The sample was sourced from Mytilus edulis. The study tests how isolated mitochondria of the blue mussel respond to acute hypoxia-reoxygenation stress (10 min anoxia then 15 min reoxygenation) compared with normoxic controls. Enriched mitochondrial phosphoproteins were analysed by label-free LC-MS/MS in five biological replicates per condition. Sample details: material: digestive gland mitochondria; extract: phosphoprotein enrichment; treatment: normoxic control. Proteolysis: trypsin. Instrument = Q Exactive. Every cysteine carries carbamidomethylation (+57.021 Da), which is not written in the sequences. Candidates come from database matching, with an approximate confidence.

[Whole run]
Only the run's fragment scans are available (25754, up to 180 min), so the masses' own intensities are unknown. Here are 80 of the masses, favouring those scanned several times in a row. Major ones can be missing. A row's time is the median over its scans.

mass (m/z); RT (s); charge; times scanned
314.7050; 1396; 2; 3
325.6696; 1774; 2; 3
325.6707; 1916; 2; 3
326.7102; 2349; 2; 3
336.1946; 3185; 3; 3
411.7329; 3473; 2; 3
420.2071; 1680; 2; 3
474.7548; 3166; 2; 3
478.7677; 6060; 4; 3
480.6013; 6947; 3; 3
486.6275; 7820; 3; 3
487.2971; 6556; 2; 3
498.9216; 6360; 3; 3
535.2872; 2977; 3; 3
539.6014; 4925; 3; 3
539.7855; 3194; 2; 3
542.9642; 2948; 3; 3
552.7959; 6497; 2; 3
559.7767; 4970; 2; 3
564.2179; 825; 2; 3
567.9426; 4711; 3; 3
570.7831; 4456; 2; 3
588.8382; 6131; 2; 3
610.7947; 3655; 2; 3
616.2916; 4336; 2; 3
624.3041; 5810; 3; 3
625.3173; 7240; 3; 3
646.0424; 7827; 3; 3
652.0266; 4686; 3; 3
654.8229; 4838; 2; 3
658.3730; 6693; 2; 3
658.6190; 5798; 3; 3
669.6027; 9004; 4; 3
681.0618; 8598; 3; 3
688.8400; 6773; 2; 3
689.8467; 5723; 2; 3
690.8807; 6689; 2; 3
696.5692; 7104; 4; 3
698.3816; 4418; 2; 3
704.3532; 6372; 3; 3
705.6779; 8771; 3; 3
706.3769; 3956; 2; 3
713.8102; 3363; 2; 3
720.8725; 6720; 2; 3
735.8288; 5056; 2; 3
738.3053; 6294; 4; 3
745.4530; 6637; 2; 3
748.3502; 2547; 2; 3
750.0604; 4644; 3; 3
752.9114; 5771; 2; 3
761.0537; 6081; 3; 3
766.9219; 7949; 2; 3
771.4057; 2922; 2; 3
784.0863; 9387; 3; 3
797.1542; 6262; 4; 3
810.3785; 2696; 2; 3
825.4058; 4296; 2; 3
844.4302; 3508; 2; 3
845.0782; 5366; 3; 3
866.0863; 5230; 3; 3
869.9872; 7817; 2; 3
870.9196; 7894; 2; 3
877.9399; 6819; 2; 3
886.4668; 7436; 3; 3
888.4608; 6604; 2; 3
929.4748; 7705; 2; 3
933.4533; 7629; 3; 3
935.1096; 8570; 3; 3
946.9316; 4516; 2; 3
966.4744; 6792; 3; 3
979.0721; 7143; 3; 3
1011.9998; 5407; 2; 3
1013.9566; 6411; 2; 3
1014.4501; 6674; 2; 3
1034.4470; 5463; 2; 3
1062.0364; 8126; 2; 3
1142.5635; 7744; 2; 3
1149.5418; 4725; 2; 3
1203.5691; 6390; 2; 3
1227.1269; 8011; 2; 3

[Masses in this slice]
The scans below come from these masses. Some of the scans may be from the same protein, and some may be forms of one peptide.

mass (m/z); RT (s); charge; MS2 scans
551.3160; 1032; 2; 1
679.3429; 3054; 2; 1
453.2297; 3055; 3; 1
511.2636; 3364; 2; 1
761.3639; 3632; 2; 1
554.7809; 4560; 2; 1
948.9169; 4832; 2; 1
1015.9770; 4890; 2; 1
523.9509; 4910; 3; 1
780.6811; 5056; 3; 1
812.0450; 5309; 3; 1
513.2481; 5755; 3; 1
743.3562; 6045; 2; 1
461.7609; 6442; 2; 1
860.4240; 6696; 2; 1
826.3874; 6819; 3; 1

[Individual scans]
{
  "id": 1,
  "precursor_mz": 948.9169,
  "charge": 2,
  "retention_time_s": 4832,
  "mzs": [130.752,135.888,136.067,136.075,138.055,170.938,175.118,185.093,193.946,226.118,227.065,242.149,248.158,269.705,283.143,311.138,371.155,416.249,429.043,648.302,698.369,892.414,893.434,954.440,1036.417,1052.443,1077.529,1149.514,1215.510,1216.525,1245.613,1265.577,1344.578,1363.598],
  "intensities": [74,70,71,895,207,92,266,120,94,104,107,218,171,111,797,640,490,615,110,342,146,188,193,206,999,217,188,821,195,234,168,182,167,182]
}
Candidate: YFLQEYCTCNTPATK with an M+1 precursor
P(correct): 95%
From: VWFD domain-containing protein (MEDL_7682, A0A8S3Q6P2)
Fragment matches: 248.158 (y2); 416.249 (y4); 892.414 (y8); 1052.443 (y9); 1215.510 (y10); 311.138 (b2); 283.143 (a2); 242.149 (int LQ); 136.075 (immonium Y)

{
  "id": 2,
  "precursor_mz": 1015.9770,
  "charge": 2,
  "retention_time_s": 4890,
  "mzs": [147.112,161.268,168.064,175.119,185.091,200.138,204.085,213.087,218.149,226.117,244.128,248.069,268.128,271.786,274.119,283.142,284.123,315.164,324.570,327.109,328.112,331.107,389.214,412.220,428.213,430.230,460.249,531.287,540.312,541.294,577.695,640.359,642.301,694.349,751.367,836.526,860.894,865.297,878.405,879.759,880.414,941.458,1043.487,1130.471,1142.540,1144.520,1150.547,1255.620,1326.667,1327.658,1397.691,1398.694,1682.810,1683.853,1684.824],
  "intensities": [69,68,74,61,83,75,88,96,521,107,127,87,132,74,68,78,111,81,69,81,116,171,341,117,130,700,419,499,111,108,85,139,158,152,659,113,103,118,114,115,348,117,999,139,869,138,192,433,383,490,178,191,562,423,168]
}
Candidate: TSCPSTAALVYEGYAAGNAK
P(correct): 99%
From: Short-chain collagen C4 (MEDL_18867, A0A8S3R8F5)
Fragment matches: 147.112 (y1); 218.149 (y2); 389.214 (y4); 460.249 (y5); 531.287 (y6); 694.349 (y7); 751.367 (y8); 880.414 (y9); 1043.487 (y10); 1142.540 (y11); 1255.620 (y12); 1326.667 (y13); 1397.691 (y14); 1682.810 (y17); 200.138 (y2-18); 315.164 (y3-17); 331.107 (b3-18); 185.091 (int PS); 226.117 (int TAA-18); 244.128 (int TAA); 248.069 (int SC); 428.213 (int PSTAA); 541.294 (int PSTAAL); 1398.694 (y14 isotope)

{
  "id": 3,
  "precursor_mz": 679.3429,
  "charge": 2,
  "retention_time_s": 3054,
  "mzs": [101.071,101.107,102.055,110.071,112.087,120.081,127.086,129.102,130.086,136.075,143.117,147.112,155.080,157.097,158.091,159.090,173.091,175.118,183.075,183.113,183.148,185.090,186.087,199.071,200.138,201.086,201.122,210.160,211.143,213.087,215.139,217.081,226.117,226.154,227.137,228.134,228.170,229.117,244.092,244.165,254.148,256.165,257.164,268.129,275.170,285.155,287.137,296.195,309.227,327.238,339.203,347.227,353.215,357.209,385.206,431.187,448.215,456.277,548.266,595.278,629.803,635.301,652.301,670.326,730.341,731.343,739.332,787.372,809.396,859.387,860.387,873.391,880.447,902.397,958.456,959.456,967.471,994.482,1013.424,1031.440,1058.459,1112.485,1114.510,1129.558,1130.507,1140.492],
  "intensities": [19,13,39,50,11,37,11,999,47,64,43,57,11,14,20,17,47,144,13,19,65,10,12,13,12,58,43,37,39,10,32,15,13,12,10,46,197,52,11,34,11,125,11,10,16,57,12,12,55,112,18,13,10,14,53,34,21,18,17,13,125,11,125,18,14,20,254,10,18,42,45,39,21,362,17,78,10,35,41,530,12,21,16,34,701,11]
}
Candidate: VKVEYSGFSGER
P(correct): 99%
From: VWFA domain-containing protein (MEDL_41568, A0A8S3T3Z8)
Fragment matches: 175.118 (y1); 448.215 (y4); 595.278 (y5); 652.301 (y6); 739.332 (y7); 902.397 (y8); 1031.440 (y9); 1130.507 (y10); 629.803 (y11^2+); 228.170 (b2); 327.238 (b3); 456.277 (b4); 158.091 (y1-17); 287.137 (y2-17); 431.187 (y4-17); 1013.424 (y9-18); 1112.485 (y10-18); 210.160 (b2-18); 211.143 (b2-17); 309.227 (b3-18); 670.326 (precursor-18^2+); 201.122 (int VE-28); 229.117 (int VE); 339.203 (int KVE-18); 357.209 (int KVE); 101.107 (immonium K); 102.055 (immonium E); 112.087 (immonium R-17); 120.081 (immonium F); 136.075 (immonium Y)

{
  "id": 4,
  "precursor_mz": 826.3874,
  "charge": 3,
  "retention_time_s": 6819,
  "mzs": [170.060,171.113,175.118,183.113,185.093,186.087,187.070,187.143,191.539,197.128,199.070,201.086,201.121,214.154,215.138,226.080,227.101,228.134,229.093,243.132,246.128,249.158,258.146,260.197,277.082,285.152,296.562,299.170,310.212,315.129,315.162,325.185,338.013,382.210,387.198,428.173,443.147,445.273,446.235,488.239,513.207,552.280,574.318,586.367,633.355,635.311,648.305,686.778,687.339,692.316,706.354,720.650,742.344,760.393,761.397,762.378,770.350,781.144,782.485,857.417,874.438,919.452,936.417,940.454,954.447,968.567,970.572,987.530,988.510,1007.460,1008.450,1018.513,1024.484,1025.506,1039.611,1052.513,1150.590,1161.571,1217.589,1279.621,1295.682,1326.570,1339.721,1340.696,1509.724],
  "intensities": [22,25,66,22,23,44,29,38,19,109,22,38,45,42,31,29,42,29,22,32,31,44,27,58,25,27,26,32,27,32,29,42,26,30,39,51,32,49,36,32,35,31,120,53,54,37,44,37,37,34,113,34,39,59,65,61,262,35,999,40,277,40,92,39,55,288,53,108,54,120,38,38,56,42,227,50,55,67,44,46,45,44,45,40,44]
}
Candidate: KFEFM[Oxidation]APSQDEYINWENAIK with an M+1 precursor
P(correct): 99%
From: SKAP2 (MEDL_21052, A0A8S3RJ73)
Fragment matches: 260.197 (y2); 445.273 (y4); 574.318 (y5); 760.393 (y6); 874.438 (y7); 987.530 (y8); 1150.590 (y9); 1279.621 (y10); 552.280 (b4); 770.350 (b6); 954.447 (b8); 1326.570 (b11); 857.417 (y7-17); 387.198 (b3-18); 706.354 (b6-64); 936.417 (b8-18); 299.170 (int NAI); 315.129 (int ENA); 428.173 (int PSQD); 761.397 (y6 isotope)

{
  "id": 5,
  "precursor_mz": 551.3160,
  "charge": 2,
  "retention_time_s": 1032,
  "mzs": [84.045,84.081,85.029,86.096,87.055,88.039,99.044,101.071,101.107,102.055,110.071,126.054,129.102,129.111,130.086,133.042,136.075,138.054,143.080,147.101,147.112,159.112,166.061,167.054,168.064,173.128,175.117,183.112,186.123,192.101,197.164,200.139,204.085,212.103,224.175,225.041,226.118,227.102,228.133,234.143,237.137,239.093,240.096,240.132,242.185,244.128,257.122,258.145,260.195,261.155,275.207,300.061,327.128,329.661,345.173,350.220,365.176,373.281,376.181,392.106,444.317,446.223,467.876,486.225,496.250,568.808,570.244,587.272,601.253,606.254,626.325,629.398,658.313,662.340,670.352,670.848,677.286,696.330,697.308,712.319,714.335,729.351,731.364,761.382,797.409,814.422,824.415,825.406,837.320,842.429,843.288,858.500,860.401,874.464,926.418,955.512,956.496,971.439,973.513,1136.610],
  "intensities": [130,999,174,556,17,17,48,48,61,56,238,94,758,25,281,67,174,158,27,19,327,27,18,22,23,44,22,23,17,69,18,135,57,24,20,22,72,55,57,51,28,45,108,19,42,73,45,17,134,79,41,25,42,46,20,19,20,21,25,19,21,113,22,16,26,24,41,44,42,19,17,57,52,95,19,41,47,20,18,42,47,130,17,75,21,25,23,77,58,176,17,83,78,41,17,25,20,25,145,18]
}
Candidate: KDTQNAALIK
P(correct): 99%
From: Short-chain collagen C4 (MEDL_18867, A0A8S3R8F5)
Fragment matches: 147.112 (y1); 260.195 (y2); 373.281 (y3); 444.317 (y4); 629.398 (y6); 858.500 (y8); 973.513 (y9); 244.128 (b2); 345.173 (b3); 587.272 (b5); 658.313 (b6); 329.661 (b6^2+); 729.351 (b7); 365.176 (b7^2+); 842.429 (b8); 955.512 (b9); 129.102 (y1-18); 130.086 (y1-17); 242.185 (y2-18); 956.496 (y9-17); 226.118 (b2-18); 227.102 (b2-17); 570.244 (b5-17); 712.319 (b7-17); 824.415 (b8-18); 825.406 (b8-17); 101.107 (a1); 257.122 (int NAA); 84.045 (immonium Q-17); 84.081 (immonium K-17); 86.096 (immonium L/I); 87.055 (immonium N); 88.039 (immonium D); 101.071 (immonium Q)

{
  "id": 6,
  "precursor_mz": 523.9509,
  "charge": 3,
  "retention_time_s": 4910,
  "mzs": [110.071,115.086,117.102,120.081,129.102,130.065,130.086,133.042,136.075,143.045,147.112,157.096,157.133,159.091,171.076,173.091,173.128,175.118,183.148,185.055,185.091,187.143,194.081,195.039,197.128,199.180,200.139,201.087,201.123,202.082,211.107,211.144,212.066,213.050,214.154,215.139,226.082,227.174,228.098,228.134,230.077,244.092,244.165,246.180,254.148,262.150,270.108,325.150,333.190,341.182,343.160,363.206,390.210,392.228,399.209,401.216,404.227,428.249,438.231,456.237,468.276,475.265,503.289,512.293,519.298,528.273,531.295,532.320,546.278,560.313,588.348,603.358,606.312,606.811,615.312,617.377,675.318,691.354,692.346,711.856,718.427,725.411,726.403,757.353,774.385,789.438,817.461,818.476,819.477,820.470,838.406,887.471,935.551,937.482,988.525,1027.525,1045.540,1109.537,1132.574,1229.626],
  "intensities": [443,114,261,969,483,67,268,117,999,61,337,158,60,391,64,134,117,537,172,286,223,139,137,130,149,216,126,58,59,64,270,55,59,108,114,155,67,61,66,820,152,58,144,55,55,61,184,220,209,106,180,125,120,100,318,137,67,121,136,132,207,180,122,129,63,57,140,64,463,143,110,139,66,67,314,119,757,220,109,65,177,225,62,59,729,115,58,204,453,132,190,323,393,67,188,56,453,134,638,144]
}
Candidate: VQLPSGTLVEFSHR
P(correct): 99%
From: VWFD domain-containing protein (MEDL_7682, A0A8S3Q6P2)
Fragment matches: 175.118 (y1); 399.209 (y3); 546.278 (y4); 675.318 (y5); 774.385 (y6); 887.471 (y7); 988.525 (y8); 1045.540 (y9); 1132.574 (y10); 1229.626 (y11); 615.312 (y11^2+); 228.134 (b2); 757.353 (y6-17); 1027.525 (y9-18); 606.312 (y11-18^2+); 211.107 (b2-17); 200.139 (a2); 343.160 (int PSGT); 110.071 (immonium H); 120.081 (immonium F); 606.811 (y11-18^2+ isotope)

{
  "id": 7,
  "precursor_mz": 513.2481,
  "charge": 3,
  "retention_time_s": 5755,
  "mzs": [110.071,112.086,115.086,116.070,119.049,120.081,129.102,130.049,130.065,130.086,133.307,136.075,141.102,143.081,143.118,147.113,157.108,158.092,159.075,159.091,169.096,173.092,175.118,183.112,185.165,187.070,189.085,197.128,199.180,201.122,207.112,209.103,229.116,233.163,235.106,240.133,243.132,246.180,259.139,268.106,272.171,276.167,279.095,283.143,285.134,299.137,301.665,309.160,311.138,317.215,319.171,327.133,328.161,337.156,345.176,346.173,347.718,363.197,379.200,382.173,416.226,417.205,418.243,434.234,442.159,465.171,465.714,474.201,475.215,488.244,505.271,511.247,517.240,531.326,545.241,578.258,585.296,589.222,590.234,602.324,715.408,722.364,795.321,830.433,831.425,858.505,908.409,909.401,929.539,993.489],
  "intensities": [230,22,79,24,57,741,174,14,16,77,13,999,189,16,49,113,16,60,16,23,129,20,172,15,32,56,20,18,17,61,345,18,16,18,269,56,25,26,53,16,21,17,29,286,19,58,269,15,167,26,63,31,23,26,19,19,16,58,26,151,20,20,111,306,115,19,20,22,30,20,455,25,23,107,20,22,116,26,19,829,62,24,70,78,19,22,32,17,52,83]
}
Candidate: AYFYYDIPAASTR
P(correct): 99%
From: VWFA domain-containing protein (MEDL_41568, A0A8S3T3Z8)
Fragment matches: 175.118 (y1); 276.167 (y2); 363.197 (y3); 434.234 (y4); 505.271 (y5); 602.324 (y6); 301.665 (y6^2+); 715.408 (y7); 830.433 (y8); 993.489 (y9); 235.106 (b2); 382.173 (b3); 545.241 (b4); 157.108 (y1-18); 158.092 (y1-17); 259.139 (y2-17); 346.173 (y3-17); 416.226 (y4-18); 417.205 (y4-17); 488.244 (y5-17); 585.296 (y6-17); 207.112 (a2); 517.240 (a4); 115.086 (int AA-28); 141.102 (int PA-28); 143.081 (int AA); 159.075 (int AS); 169.096 (int PA); 189.085 (int ST); 201.122 (int DI-28); 229.116 (int DI); 240.133 (int PAA); 279.095 (int YD); 283.143 (int YF-28); 299.137 (int YY-28); 311.138 (int YF); 327.133 (int YY); 442.159 (int YYD); 474.201 (int YFY); 112.086 (immonium R-17); 120.081 (immonium F); 136.075 (immonium Y)

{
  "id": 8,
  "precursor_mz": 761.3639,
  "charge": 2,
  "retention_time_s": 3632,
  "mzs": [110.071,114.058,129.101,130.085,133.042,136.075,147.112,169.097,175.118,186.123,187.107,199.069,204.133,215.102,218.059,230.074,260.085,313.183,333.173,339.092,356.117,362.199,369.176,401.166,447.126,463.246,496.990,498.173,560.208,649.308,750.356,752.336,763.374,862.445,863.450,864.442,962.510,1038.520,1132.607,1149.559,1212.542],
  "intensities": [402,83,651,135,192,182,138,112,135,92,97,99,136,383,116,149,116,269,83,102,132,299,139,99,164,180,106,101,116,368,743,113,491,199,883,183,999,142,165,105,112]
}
Candidate: NDCGIIVTGETSAGK
P(correct): 98%
From: Dynamin N-terminal domain-containing protein (MEDL_51299, A0A8S3U0P9)
Fragment matches: 147.112 (y1); 204.133 (y2); 362.199 (y4); 463.246 (y5); 649.308 (y7); 750.356 (y8); 962.510 (y10); 1132.607 (y12); 230.074 (b2); 447.126 (b4); 560.208 (b5); 129.101 (y1-18); 130.085 (y1-17); 186.123 (y2-18); 187.107 (y2-17); 133.042 (immonium C(cam))

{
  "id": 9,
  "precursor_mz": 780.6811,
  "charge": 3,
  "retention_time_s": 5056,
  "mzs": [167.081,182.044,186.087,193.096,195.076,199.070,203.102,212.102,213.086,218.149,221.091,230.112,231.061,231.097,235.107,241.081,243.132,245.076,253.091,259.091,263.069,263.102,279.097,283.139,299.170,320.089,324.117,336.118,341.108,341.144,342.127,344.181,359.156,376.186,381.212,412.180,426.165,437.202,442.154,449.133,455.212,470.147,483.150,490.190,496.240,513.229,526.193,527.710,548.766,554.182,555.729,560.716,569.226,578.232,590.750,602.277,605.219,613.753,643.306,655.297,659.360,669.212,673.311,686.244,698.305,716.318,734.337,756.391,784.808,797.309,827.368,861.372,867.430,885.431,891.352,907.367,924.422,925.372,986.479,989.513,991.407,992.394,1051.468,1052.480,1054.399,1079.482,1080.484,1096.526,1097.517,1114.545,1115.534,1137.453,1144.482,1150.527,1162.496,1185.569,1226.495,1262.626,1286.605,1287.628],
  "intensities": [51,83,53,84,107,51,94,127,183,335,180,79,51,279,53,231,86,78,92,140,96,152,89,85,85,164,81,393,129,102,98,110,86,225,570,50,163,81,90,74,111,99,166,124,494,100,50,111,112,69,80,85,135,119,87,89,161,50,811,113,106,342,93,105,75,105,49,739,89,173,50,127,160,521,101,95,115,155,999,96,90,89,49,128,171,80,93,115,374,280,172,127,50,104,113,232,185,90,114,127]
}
Candidate: YGDM[Oxidation]ADKQETAQTEIFDYAK
P(correct): 99%
From: VWFA domain-containing protein (MEDL_41568, A0A8S3T3Z8)
Fragment matches: 218.149 (y2); 381.212 (y3); 496.240 (y4); 643.306 (y5); 756.391 (y6); 885.431 (y7); 986.479 (y8); 1114.545 (y9); 1185.569 (y10); 1286.605 (y11); 221.091 (b2); 336.118 (b3); 483.150 (b4); 554.182 (b5); 669.212 (b6); 797.309 (b7); 925.372 (b8); 1054.399 (b9); 527.710 (b9^2+); 578.232 (b10^2+); 1226.495 (b11); 613.753 (b11^2+); 867.430 (y7-18); 1096.526 (y9-18); 1097.517 (y9-17); 548.766 (y9-18^2+); 1051.468 (y18-18^2+); 1080.484 (y19-17^2+); 490.190 (b5-64); 605.219 (b6-64); 861.372 (b8-64); 907.367 (b8-18); 1137.453 (b10-18); 569.226 (b10-18^2+); 1162.496 (b11-64); 193.096 (a2); 526.193 (a5); 203.102 (int ET-28); 212.102 (int QT-18); 213.086 (int ET-18); 230.112 (int QT); 231.097 (int ET); 235.107 (int YA); 243.132 (int EI); 263.069 (int DM[Oxidation]); 263.102 (int FD); 279.097 (int DY); 320.089 (int GDM[Oxidation]); 341.144 (int QET-18); 344.181 (int TEI); 359.156 (int QET); 376.186 (int IFD); 426.165 (int FDY); 449.133 (int DM[Oxidation]AD)

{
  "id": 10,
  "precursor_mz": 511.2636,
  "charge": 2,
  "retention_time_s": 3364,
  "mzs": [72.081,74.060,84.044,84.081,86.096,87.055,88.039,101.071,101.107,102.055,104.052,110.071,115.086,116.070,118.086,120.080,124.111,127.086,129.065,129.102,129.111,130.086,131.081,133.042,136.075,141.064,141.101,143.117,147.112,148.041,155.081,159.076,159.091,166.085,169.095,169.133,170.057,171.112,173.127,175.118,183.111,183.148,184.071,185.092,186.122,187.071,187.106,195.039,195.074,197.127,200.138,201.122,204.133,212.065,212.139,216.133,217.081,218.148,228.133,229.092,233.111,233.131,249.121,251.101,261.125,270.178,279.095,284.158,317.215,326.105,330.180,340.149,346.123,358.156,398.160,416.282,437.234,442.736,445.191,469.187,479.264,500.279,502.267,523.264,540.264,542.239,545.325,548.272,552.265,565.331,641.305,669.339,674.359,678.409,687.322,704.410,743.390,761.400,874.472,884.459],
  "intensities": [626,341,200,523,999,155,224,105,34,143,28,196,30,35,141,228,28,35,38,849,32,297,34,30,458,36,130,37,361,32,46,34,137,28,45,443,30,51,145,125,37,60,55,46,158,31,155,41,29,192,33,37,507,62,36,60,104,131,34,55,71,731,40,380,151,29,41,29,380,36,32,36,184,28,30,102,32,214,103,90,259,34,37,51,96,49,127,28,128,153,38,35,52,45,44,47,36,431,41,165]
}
Candidate: M[Oxidation]LSEEVLGK
P(correct): 99%
From: VWFA domain-containing protein (MEDL_41568, A0A8S3T3Z8)
Fragment matches: 147.112 (y1); 204.133 (y2); 317.215 (y3); 416.282 (y4); 545.325 (y5); 674.359 (y6); 761.400 (y7); 874.472 (y8); 261.125 (b2); 129.102 (y1-18); 130.086 (y1-17); 186.122 (y2-18); 187.106 (y2-17); 743.390 (y7-18); 197.127 (b2-64); 284.158 (b3-64); 542.239 (b5-64); 641.305 (b6-64); 233.131 (a2); 479.264 (precursor-64^2+); 270.178 (int VLG); 340.149 (int EEV-18); 346.123 (int SEE); 358.156 (int EEV); 445.191 (int SEEV); 72.081 (immonium V); 84.044 (immonium E-18); 84.081 (immonium K-17); 86.096 (immonium L/I); 101.107 (immonium K); 102.055 (immonium E); 104.052 (immonium M)

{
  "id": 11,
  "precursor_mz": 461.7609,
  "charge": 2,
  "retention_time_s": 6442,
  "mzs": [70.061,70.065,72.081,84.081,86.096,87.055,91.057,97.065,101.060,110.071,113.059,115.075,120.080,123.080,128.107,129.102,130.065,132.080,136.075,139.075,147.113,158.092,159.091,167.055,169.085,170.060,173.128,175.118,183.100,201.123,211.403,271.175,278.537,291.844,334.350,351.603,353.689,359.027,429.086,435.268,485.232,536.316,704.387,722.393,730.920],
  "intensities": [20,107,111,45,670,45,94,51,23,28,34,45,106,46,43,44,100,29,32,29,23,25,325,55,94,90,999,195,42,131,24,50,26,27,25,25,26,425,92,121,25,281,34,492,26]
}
Candidate: SIWTFLR
P(correct): 90%
Other contenders: SLWTFIR 5%
From: NBAS (MEDL_23162, A0A8S3RI18)
Fragment matches for the first candidate: 175.118 (y1); 435.268 (y3); 536.316 (y4); 722.393 (y5); 201.123 (b2); 158.092 (y1-17); 271.175 (y2-17); 704.387 (y5-18); 173.128 (a2); 86.096 (immonium L/I); 120.080 (immonium F); 159.091 (immonium W)

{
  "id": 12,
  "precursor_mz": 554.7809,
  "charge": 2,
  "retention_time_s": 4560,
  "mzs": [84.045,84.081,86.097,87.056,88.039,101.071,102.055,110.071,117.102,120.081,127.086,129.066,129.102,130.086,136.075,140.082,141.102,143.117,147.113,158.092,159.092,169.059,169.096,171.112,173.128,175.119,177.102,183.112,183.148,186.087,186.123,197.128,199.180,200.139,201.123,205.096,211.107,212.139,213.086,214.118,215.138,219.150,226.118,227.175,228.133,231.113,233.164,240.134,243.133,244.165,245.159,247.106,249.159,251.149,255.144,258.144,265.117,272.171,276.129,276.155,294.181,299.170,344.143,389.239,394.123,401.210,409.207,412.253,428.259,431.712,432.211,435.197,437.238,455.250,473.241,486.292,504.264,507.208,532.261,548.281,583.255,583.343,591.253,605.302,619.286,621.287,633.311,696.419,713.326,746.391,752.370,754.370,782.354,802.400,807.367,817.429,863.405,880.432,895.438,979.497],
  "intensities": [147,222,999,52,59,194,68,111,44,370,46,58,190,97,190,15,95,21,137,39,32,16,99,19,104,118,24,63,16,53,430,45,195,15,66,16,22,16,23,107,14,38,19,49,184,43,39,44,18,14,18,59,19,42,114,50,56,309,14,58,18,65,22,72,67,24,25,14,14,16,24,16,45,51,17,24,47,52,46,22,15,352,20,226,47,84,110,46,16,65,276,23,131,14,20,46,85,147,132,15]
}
Candidate: NVLYDDLEK
P(correct): 99%
From: VWFD domain-containing protein (MEDL_7682, A0A8S3Q6P2)
Fragment matches: 147.113 (y1); 276.155 (y2); 389.239 (y3); 504.264 (y4); 619.286 (y5); 782.354 (y6); 895.438 (y7); 214.118 (b2); 129.102 (y1-18); 130.086 (y1-17); 258.144 (y2-18); 473.241 (b4-17); 87.056 (a1); 186.123 (a2); 344.143 (int DDL); 394.123 (int YDD); 507.208 (int LYDD); 84.045 (immonium E-18); 84.081 (immonium K-17); 86.097 (immonium L/I); 88.039 (immonium D); 102.055 (immonium E); 136.075 (immonium Y)

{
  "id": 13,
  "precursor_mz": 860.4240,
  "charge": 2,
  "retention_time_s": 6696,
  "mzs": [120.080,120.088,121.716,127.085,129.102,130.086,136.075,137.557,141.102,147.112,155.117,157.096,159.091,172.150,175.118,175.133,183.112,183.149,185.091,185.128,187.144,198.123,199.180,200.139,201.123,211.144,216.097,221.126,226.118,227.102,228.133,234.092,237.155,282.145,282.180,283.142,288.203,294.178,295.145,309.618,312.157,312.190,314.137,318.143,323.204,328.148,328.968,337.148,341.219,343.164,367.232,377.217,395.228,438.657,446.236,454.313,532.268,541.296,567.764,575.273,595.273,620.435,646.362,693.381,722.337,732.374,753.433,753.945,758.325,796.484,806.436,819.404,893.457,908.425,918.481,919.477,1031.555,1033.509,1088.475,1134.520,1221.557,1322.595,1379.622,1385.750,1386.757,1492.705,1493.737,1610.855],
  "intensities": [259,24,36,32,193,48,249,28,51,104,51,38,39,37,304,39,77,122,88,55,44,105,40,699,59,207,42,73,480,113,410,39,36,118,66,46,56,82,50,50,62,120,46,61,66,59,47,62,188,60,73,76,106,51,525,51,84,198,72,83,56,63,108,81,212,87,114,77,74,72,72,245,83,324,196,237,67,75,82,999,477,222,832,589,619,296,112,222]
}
Candidate: NLLGTSPEWFEPSSR
P(correct): 99%
From: NBAS (MEDL_23162, A0A8S3RI18)
Fragment matches: 175.118 (y1); 446.236 (y4); 575.273 (y5); 722.337 (y6); 908.425 (y7); 1134.520 (y9); 567.764 (y9^2+); 1221.557 (y10); 1322.595 (y11); 1379.622 (y12); 1492.705 (y13); 228.133 (b2); 341.219 (b3); 323.204 (b3-18); 200.139 (a2); 157.096 (int SP-28); 185.091 (int SP); 227.102 (int PE); 314.137 (int SPE); 120.080 (immonium F); 159.091 (immonium W)

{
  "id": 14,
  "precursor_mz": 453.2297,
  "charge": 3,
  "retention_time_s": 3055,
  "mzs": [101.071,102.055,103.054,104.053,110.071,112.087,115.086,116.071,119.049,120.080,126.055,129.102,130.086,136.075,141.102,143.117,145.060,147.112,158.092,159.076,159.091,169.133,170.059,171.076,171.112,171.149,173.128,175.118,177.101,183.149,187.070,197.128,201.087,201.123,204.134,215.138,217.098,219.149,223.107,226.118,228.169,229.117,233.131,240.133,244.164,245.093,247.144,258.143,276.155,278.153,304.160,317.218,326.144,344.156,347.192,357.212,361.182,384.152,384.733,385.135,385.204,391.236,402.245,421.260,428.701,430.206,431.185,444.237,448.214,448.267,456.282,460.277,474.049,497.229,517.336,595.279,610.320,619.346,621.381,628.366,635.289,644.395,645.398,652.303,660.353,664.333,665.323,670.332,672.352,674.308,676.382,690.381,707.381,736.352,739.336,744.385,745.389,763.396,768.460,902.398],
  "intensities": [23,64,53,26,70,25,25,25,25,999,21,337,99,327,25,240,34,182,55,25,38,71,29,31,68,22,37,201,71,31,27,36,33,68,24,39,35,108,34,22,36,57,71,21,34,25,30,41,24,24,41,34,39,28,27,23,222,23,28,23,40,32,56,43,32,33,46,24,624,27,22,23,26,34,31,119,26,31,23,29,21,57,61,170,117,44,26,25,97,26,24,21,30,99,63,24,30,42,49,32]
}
Same neutral mass as scan 3, at another charge and at about the same time. The peaks in common include scan 3's b2, b4, y1, y4, y5, y6, y7 and y8.
Candidate: VKVEYSGFSGER
P(correct): 98%
From: VWFA domain-containing protein (MEDL_41568, A0A8S3T3Z8)
Fragment matches: 175.118 (y1); 304.160 (y2); 361.182 (y3); 448.214 (y4); 595.279 (y5); 652.303 (y6); 739.336 (y7); 902.398 (y8); 228.169 (b2); 456.282 (b4); 619.346 (b5); 763.396 (b7); 158.092 (y1-17); 344.156 (y3-17); 430.206 (y4-18); 431.185 (y4-17); 745.389 (b7-18); 145.060 (int SG); 159.076 (int GE-28); 187.070 (int GE); 201.123 (int VE-28); 229.117 (int VE); 357.212 (int KVE); 102.055 (immonium E); 112.087 (immonium R-17); 120.080 (immonium F); 136.075 (immonium Y)

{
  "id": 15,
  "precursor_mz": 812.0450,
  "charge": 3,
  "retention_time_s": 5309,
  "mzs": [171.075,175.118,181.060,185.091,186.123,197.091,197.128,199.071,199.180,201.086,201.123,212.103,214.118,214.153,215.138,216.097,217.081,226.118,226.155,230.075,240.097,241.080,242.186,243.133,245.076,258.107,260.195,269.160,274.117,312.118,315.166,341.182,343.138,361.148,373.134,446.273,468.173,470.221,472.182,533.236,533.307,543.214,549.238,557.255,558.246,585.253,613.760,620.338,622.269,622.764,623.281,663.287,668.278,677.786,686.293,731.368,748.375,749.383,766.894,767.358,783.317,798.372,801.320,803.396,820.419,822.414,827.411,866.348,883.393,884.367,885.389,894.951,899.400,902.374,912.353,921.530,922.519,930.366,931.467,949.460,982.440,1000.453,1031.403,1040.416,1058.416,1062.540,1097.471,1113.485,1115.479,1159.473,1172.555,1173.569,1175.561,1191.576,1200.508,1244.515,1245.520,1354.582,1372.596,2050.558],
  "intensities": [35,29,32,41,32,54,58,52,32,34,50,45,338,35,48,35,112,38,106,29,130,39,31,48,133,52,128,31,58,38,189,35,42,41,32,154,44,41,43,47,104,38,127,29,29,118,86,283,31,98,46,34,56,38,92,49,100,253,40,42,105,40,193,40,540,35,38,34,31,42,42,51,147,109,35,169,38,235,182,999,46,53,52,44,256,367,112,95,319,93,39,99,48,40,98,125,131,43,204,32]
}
Candidate: VNTPKDEDTDEQIEAESSWLK
P(correct): 99%
From: VWFA domain-containing protein (MEDL_41568, A0A8S3T3Z8)
Fragment matches: 260.195 (y2); 446.273 (y3); 533.307 (y4); 620.338 (y5); 749.383 (y6); 820.419 (y7); 949.460 (y8); 1062.540 (y9); 214.118 (b2); 315.166 (b3); 899.400 (b8); 1000.453 (b9); 1115.479 (b10); 558.246 (b10^2+); 1244.515 (b11); 622.764 (b11^2+); 1372.596 (b12); 242.186 (y2-18); 731.368 (y6-18); 803.396 (y7-17); 1173.569 (y10-17); 197.091 (b2-17); 767.358 (b7-17); 982.440 (b9-18); 1097.471 (b10-18); 549.238 (b10-18^2+); 613.760 (b11-18^2+); 1354.582 (b12-18); 677.786 (b12-18^2+); 186.123 (a2); 199.071 (int DT-18); 201.086 (int EA); 215.138 (int IE-28); 216.097 (int NT); 217.081 (int DT); 226.155 (int PK); 240.097 (int EQ-18); 243.133 (int IE); 245.076 (int DE); 258.107 (int EQ); 274.117 (int SW); 341.182 (int PKD); 343.138 (int SSW-18); 361.148 (int SSW); 373.134 (int DEQ); 470.221 (int PKDE); 585.253 (int PKDED); 686.293 (int PKDEDT); 1245.520 (b11 isotope)

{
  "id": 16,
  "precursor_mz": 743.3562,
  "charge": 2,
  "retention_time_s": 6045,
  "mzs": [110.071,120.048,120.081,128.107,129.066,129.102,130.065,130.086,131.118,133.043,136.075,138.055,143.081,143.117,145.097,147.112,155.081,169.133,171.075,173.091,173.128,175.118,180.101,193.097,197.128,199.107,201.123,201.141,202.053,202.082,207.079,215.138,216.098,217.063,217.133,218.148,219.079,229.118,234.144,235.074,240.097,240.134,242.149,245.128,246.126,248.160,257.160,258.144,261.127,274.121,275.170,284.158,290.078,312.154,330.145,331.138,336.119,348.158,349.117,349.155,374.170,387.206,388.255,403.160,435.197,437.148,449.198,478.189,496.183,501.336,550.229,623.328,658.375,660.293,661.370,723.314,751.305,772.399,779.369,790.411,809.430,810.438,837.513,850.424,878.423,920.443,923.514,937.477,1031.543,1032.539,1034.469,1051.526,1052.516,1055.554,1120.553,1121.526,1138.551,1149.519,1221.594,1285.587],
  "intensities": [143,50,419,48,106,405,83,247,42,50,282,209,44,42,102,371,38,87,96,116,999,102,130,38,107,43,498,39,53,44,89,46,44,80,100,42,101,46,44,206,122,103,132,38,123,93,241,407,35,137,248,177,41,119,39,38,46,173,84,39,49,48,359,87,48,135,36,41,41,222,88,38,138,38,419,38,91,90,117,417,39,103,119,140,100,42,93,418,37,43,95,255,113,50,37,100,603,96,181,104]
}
Candidate: SLM[Oxidation]SNFECLLQK
P(correct): 99%
From: VWFA domain-containing protein (MEDL_41568, A0A8S3T3Z8)
Fragment matches: 147.112 (y1); 275.170 (y2); 388.255 (y3); 501.336 (y4); 661.370 (y5); 790.411 (y6); 937.477 (y7); 1051.526 (y8); 1138.551 (y9); 1285.587 (y10); 201.123 (b2); 348.158 (b3); 129.102 (y1-18); 130.086 (y1-17); 257.160 (y2-18); 258.144 (y2-17); 772.399 (y6-18); 920.443 (y7-17); 1120.553 (y9-18); 1121.526 (y9-17); 1221.594 (y10-64); 284.158 (b3-64); 330.145 (b3-18); 173.128 (a2); 202.082 (int SN); 207.079 (int M[Oxidation]S-28); 217.063 (int M[Oxidation]S-18); 235.074 (int M[Oxidation]S); 242.149 (int LQ); 246.126 (int CL-28); 261.127 (int LM[Oxidation]); 274.121 (int CL); 290.078 (int EC); 349.117 (int M[Oxidation]SN); 387.206 (int CLL); 403.160 (int ECL); 437.148 (int FEC); 478.189 (int SNFE); 496.183 (int M[Oxidation]SNF); 550.229 (int FECL); 120.081 (immonium F); 133.043 (immonium C(cam))

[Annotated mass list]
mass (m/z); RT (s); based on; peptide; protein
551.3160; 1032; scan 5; KDTQNAALIK; Short-chain collagen C4 (A0A8S3R8F5)
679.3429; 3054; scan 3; VKVEYSGFSGER; VWFA domain-containing protein (A0A8S3T3Z8)
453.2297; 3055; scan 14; VKVEYSGFSGER; VWFA domain-containing protein (A0A8S3T3Z8)
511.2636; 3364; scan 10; M[Oxidation]LSEEVLGK; VWFA domain-containing protein (A0A8S3T3Z8)
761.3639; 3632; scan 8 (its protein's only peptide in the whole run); NDCGIIVTGETSAGK; Dynamin N-terminal domain-containing protein (A0A8S3U0P9) (rests on one peptide)
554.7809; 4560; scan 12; NVLYDDLEK; VWFD domain-containing protein (A0A8S3Q6P2)
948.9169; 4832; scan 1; YFLQEYCTCNTPATK with an M+1 precursor; VWFD domain-containing protein (A0A8S3Q6P2)
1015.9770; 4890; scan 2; TSCPSTAALVYEGYAAGNAK; Short-chain collagen C4 (A0A8S3R8F5)
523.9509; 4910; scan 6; VQLPSGTLVEFSHR; VWFD domain-containing protein (A0A8S3Q6P2)
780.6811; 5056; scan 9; YGDM[Oxidation]ADKQETAQTEIFDYAK; VWFA domain-containing protein (A0A8S3T3Z8)
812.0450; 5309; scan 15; VNTPKDEDTDEQIEAESSWLK; VWFA domain-containing protein (A0A8S3T3Z8)
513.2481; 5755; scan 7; AYFYYDIPAASTR; VWFA domain-containing protein (A0A8S3T3Z8)
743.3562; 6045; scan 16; SLM[Oxidation]SNFECLLQK; VWFA domain-containing protein (A0A8S3T3Z8)
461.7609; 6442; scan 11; SIWTFLR; NBAS (A0A8S3RI18)
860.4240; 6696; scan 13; NLLGTSPEWFEPSSR; NBAS (A0A8S3RI18)
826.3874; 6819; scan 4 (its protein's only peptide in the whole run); KFEFM[Oxidation]APSQDEYINWENAIK with an M+1 precursor; SKAP2 (A0A8S3RJ73) (rests on one peptide)

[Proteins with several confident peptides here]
- Scans 1, 6 and 12: 3 peptides of VWFD domain-containing protein (MEDL_7682, A0A8S3Q6P2). These scans cover residues 221-229, 534-547 and 627-641 of its 759 residues.
- Scans 2 and 5: 2 peptides of Short-chain collagen C4 (MEDL_18867, A0A8S3R8F5). These scans cover residues 49-58 and 151-170 of its 322 residues.
- Scans 3, 7, 9, 10, 14, 15 and 16: 6 peptides of VWFA domain-containing protein (MEDL_41568, A0A8S3T3Z8). These scans cover residues 474-486, 505-516, 550-558 and 589-641 of its 717 residues.
- Scans 11 and 13: 2 peptides of NBAS (MEDL_23162, A0A8S3RI18). These scans cover residues 55-61 and 424-438 of its 727 residues.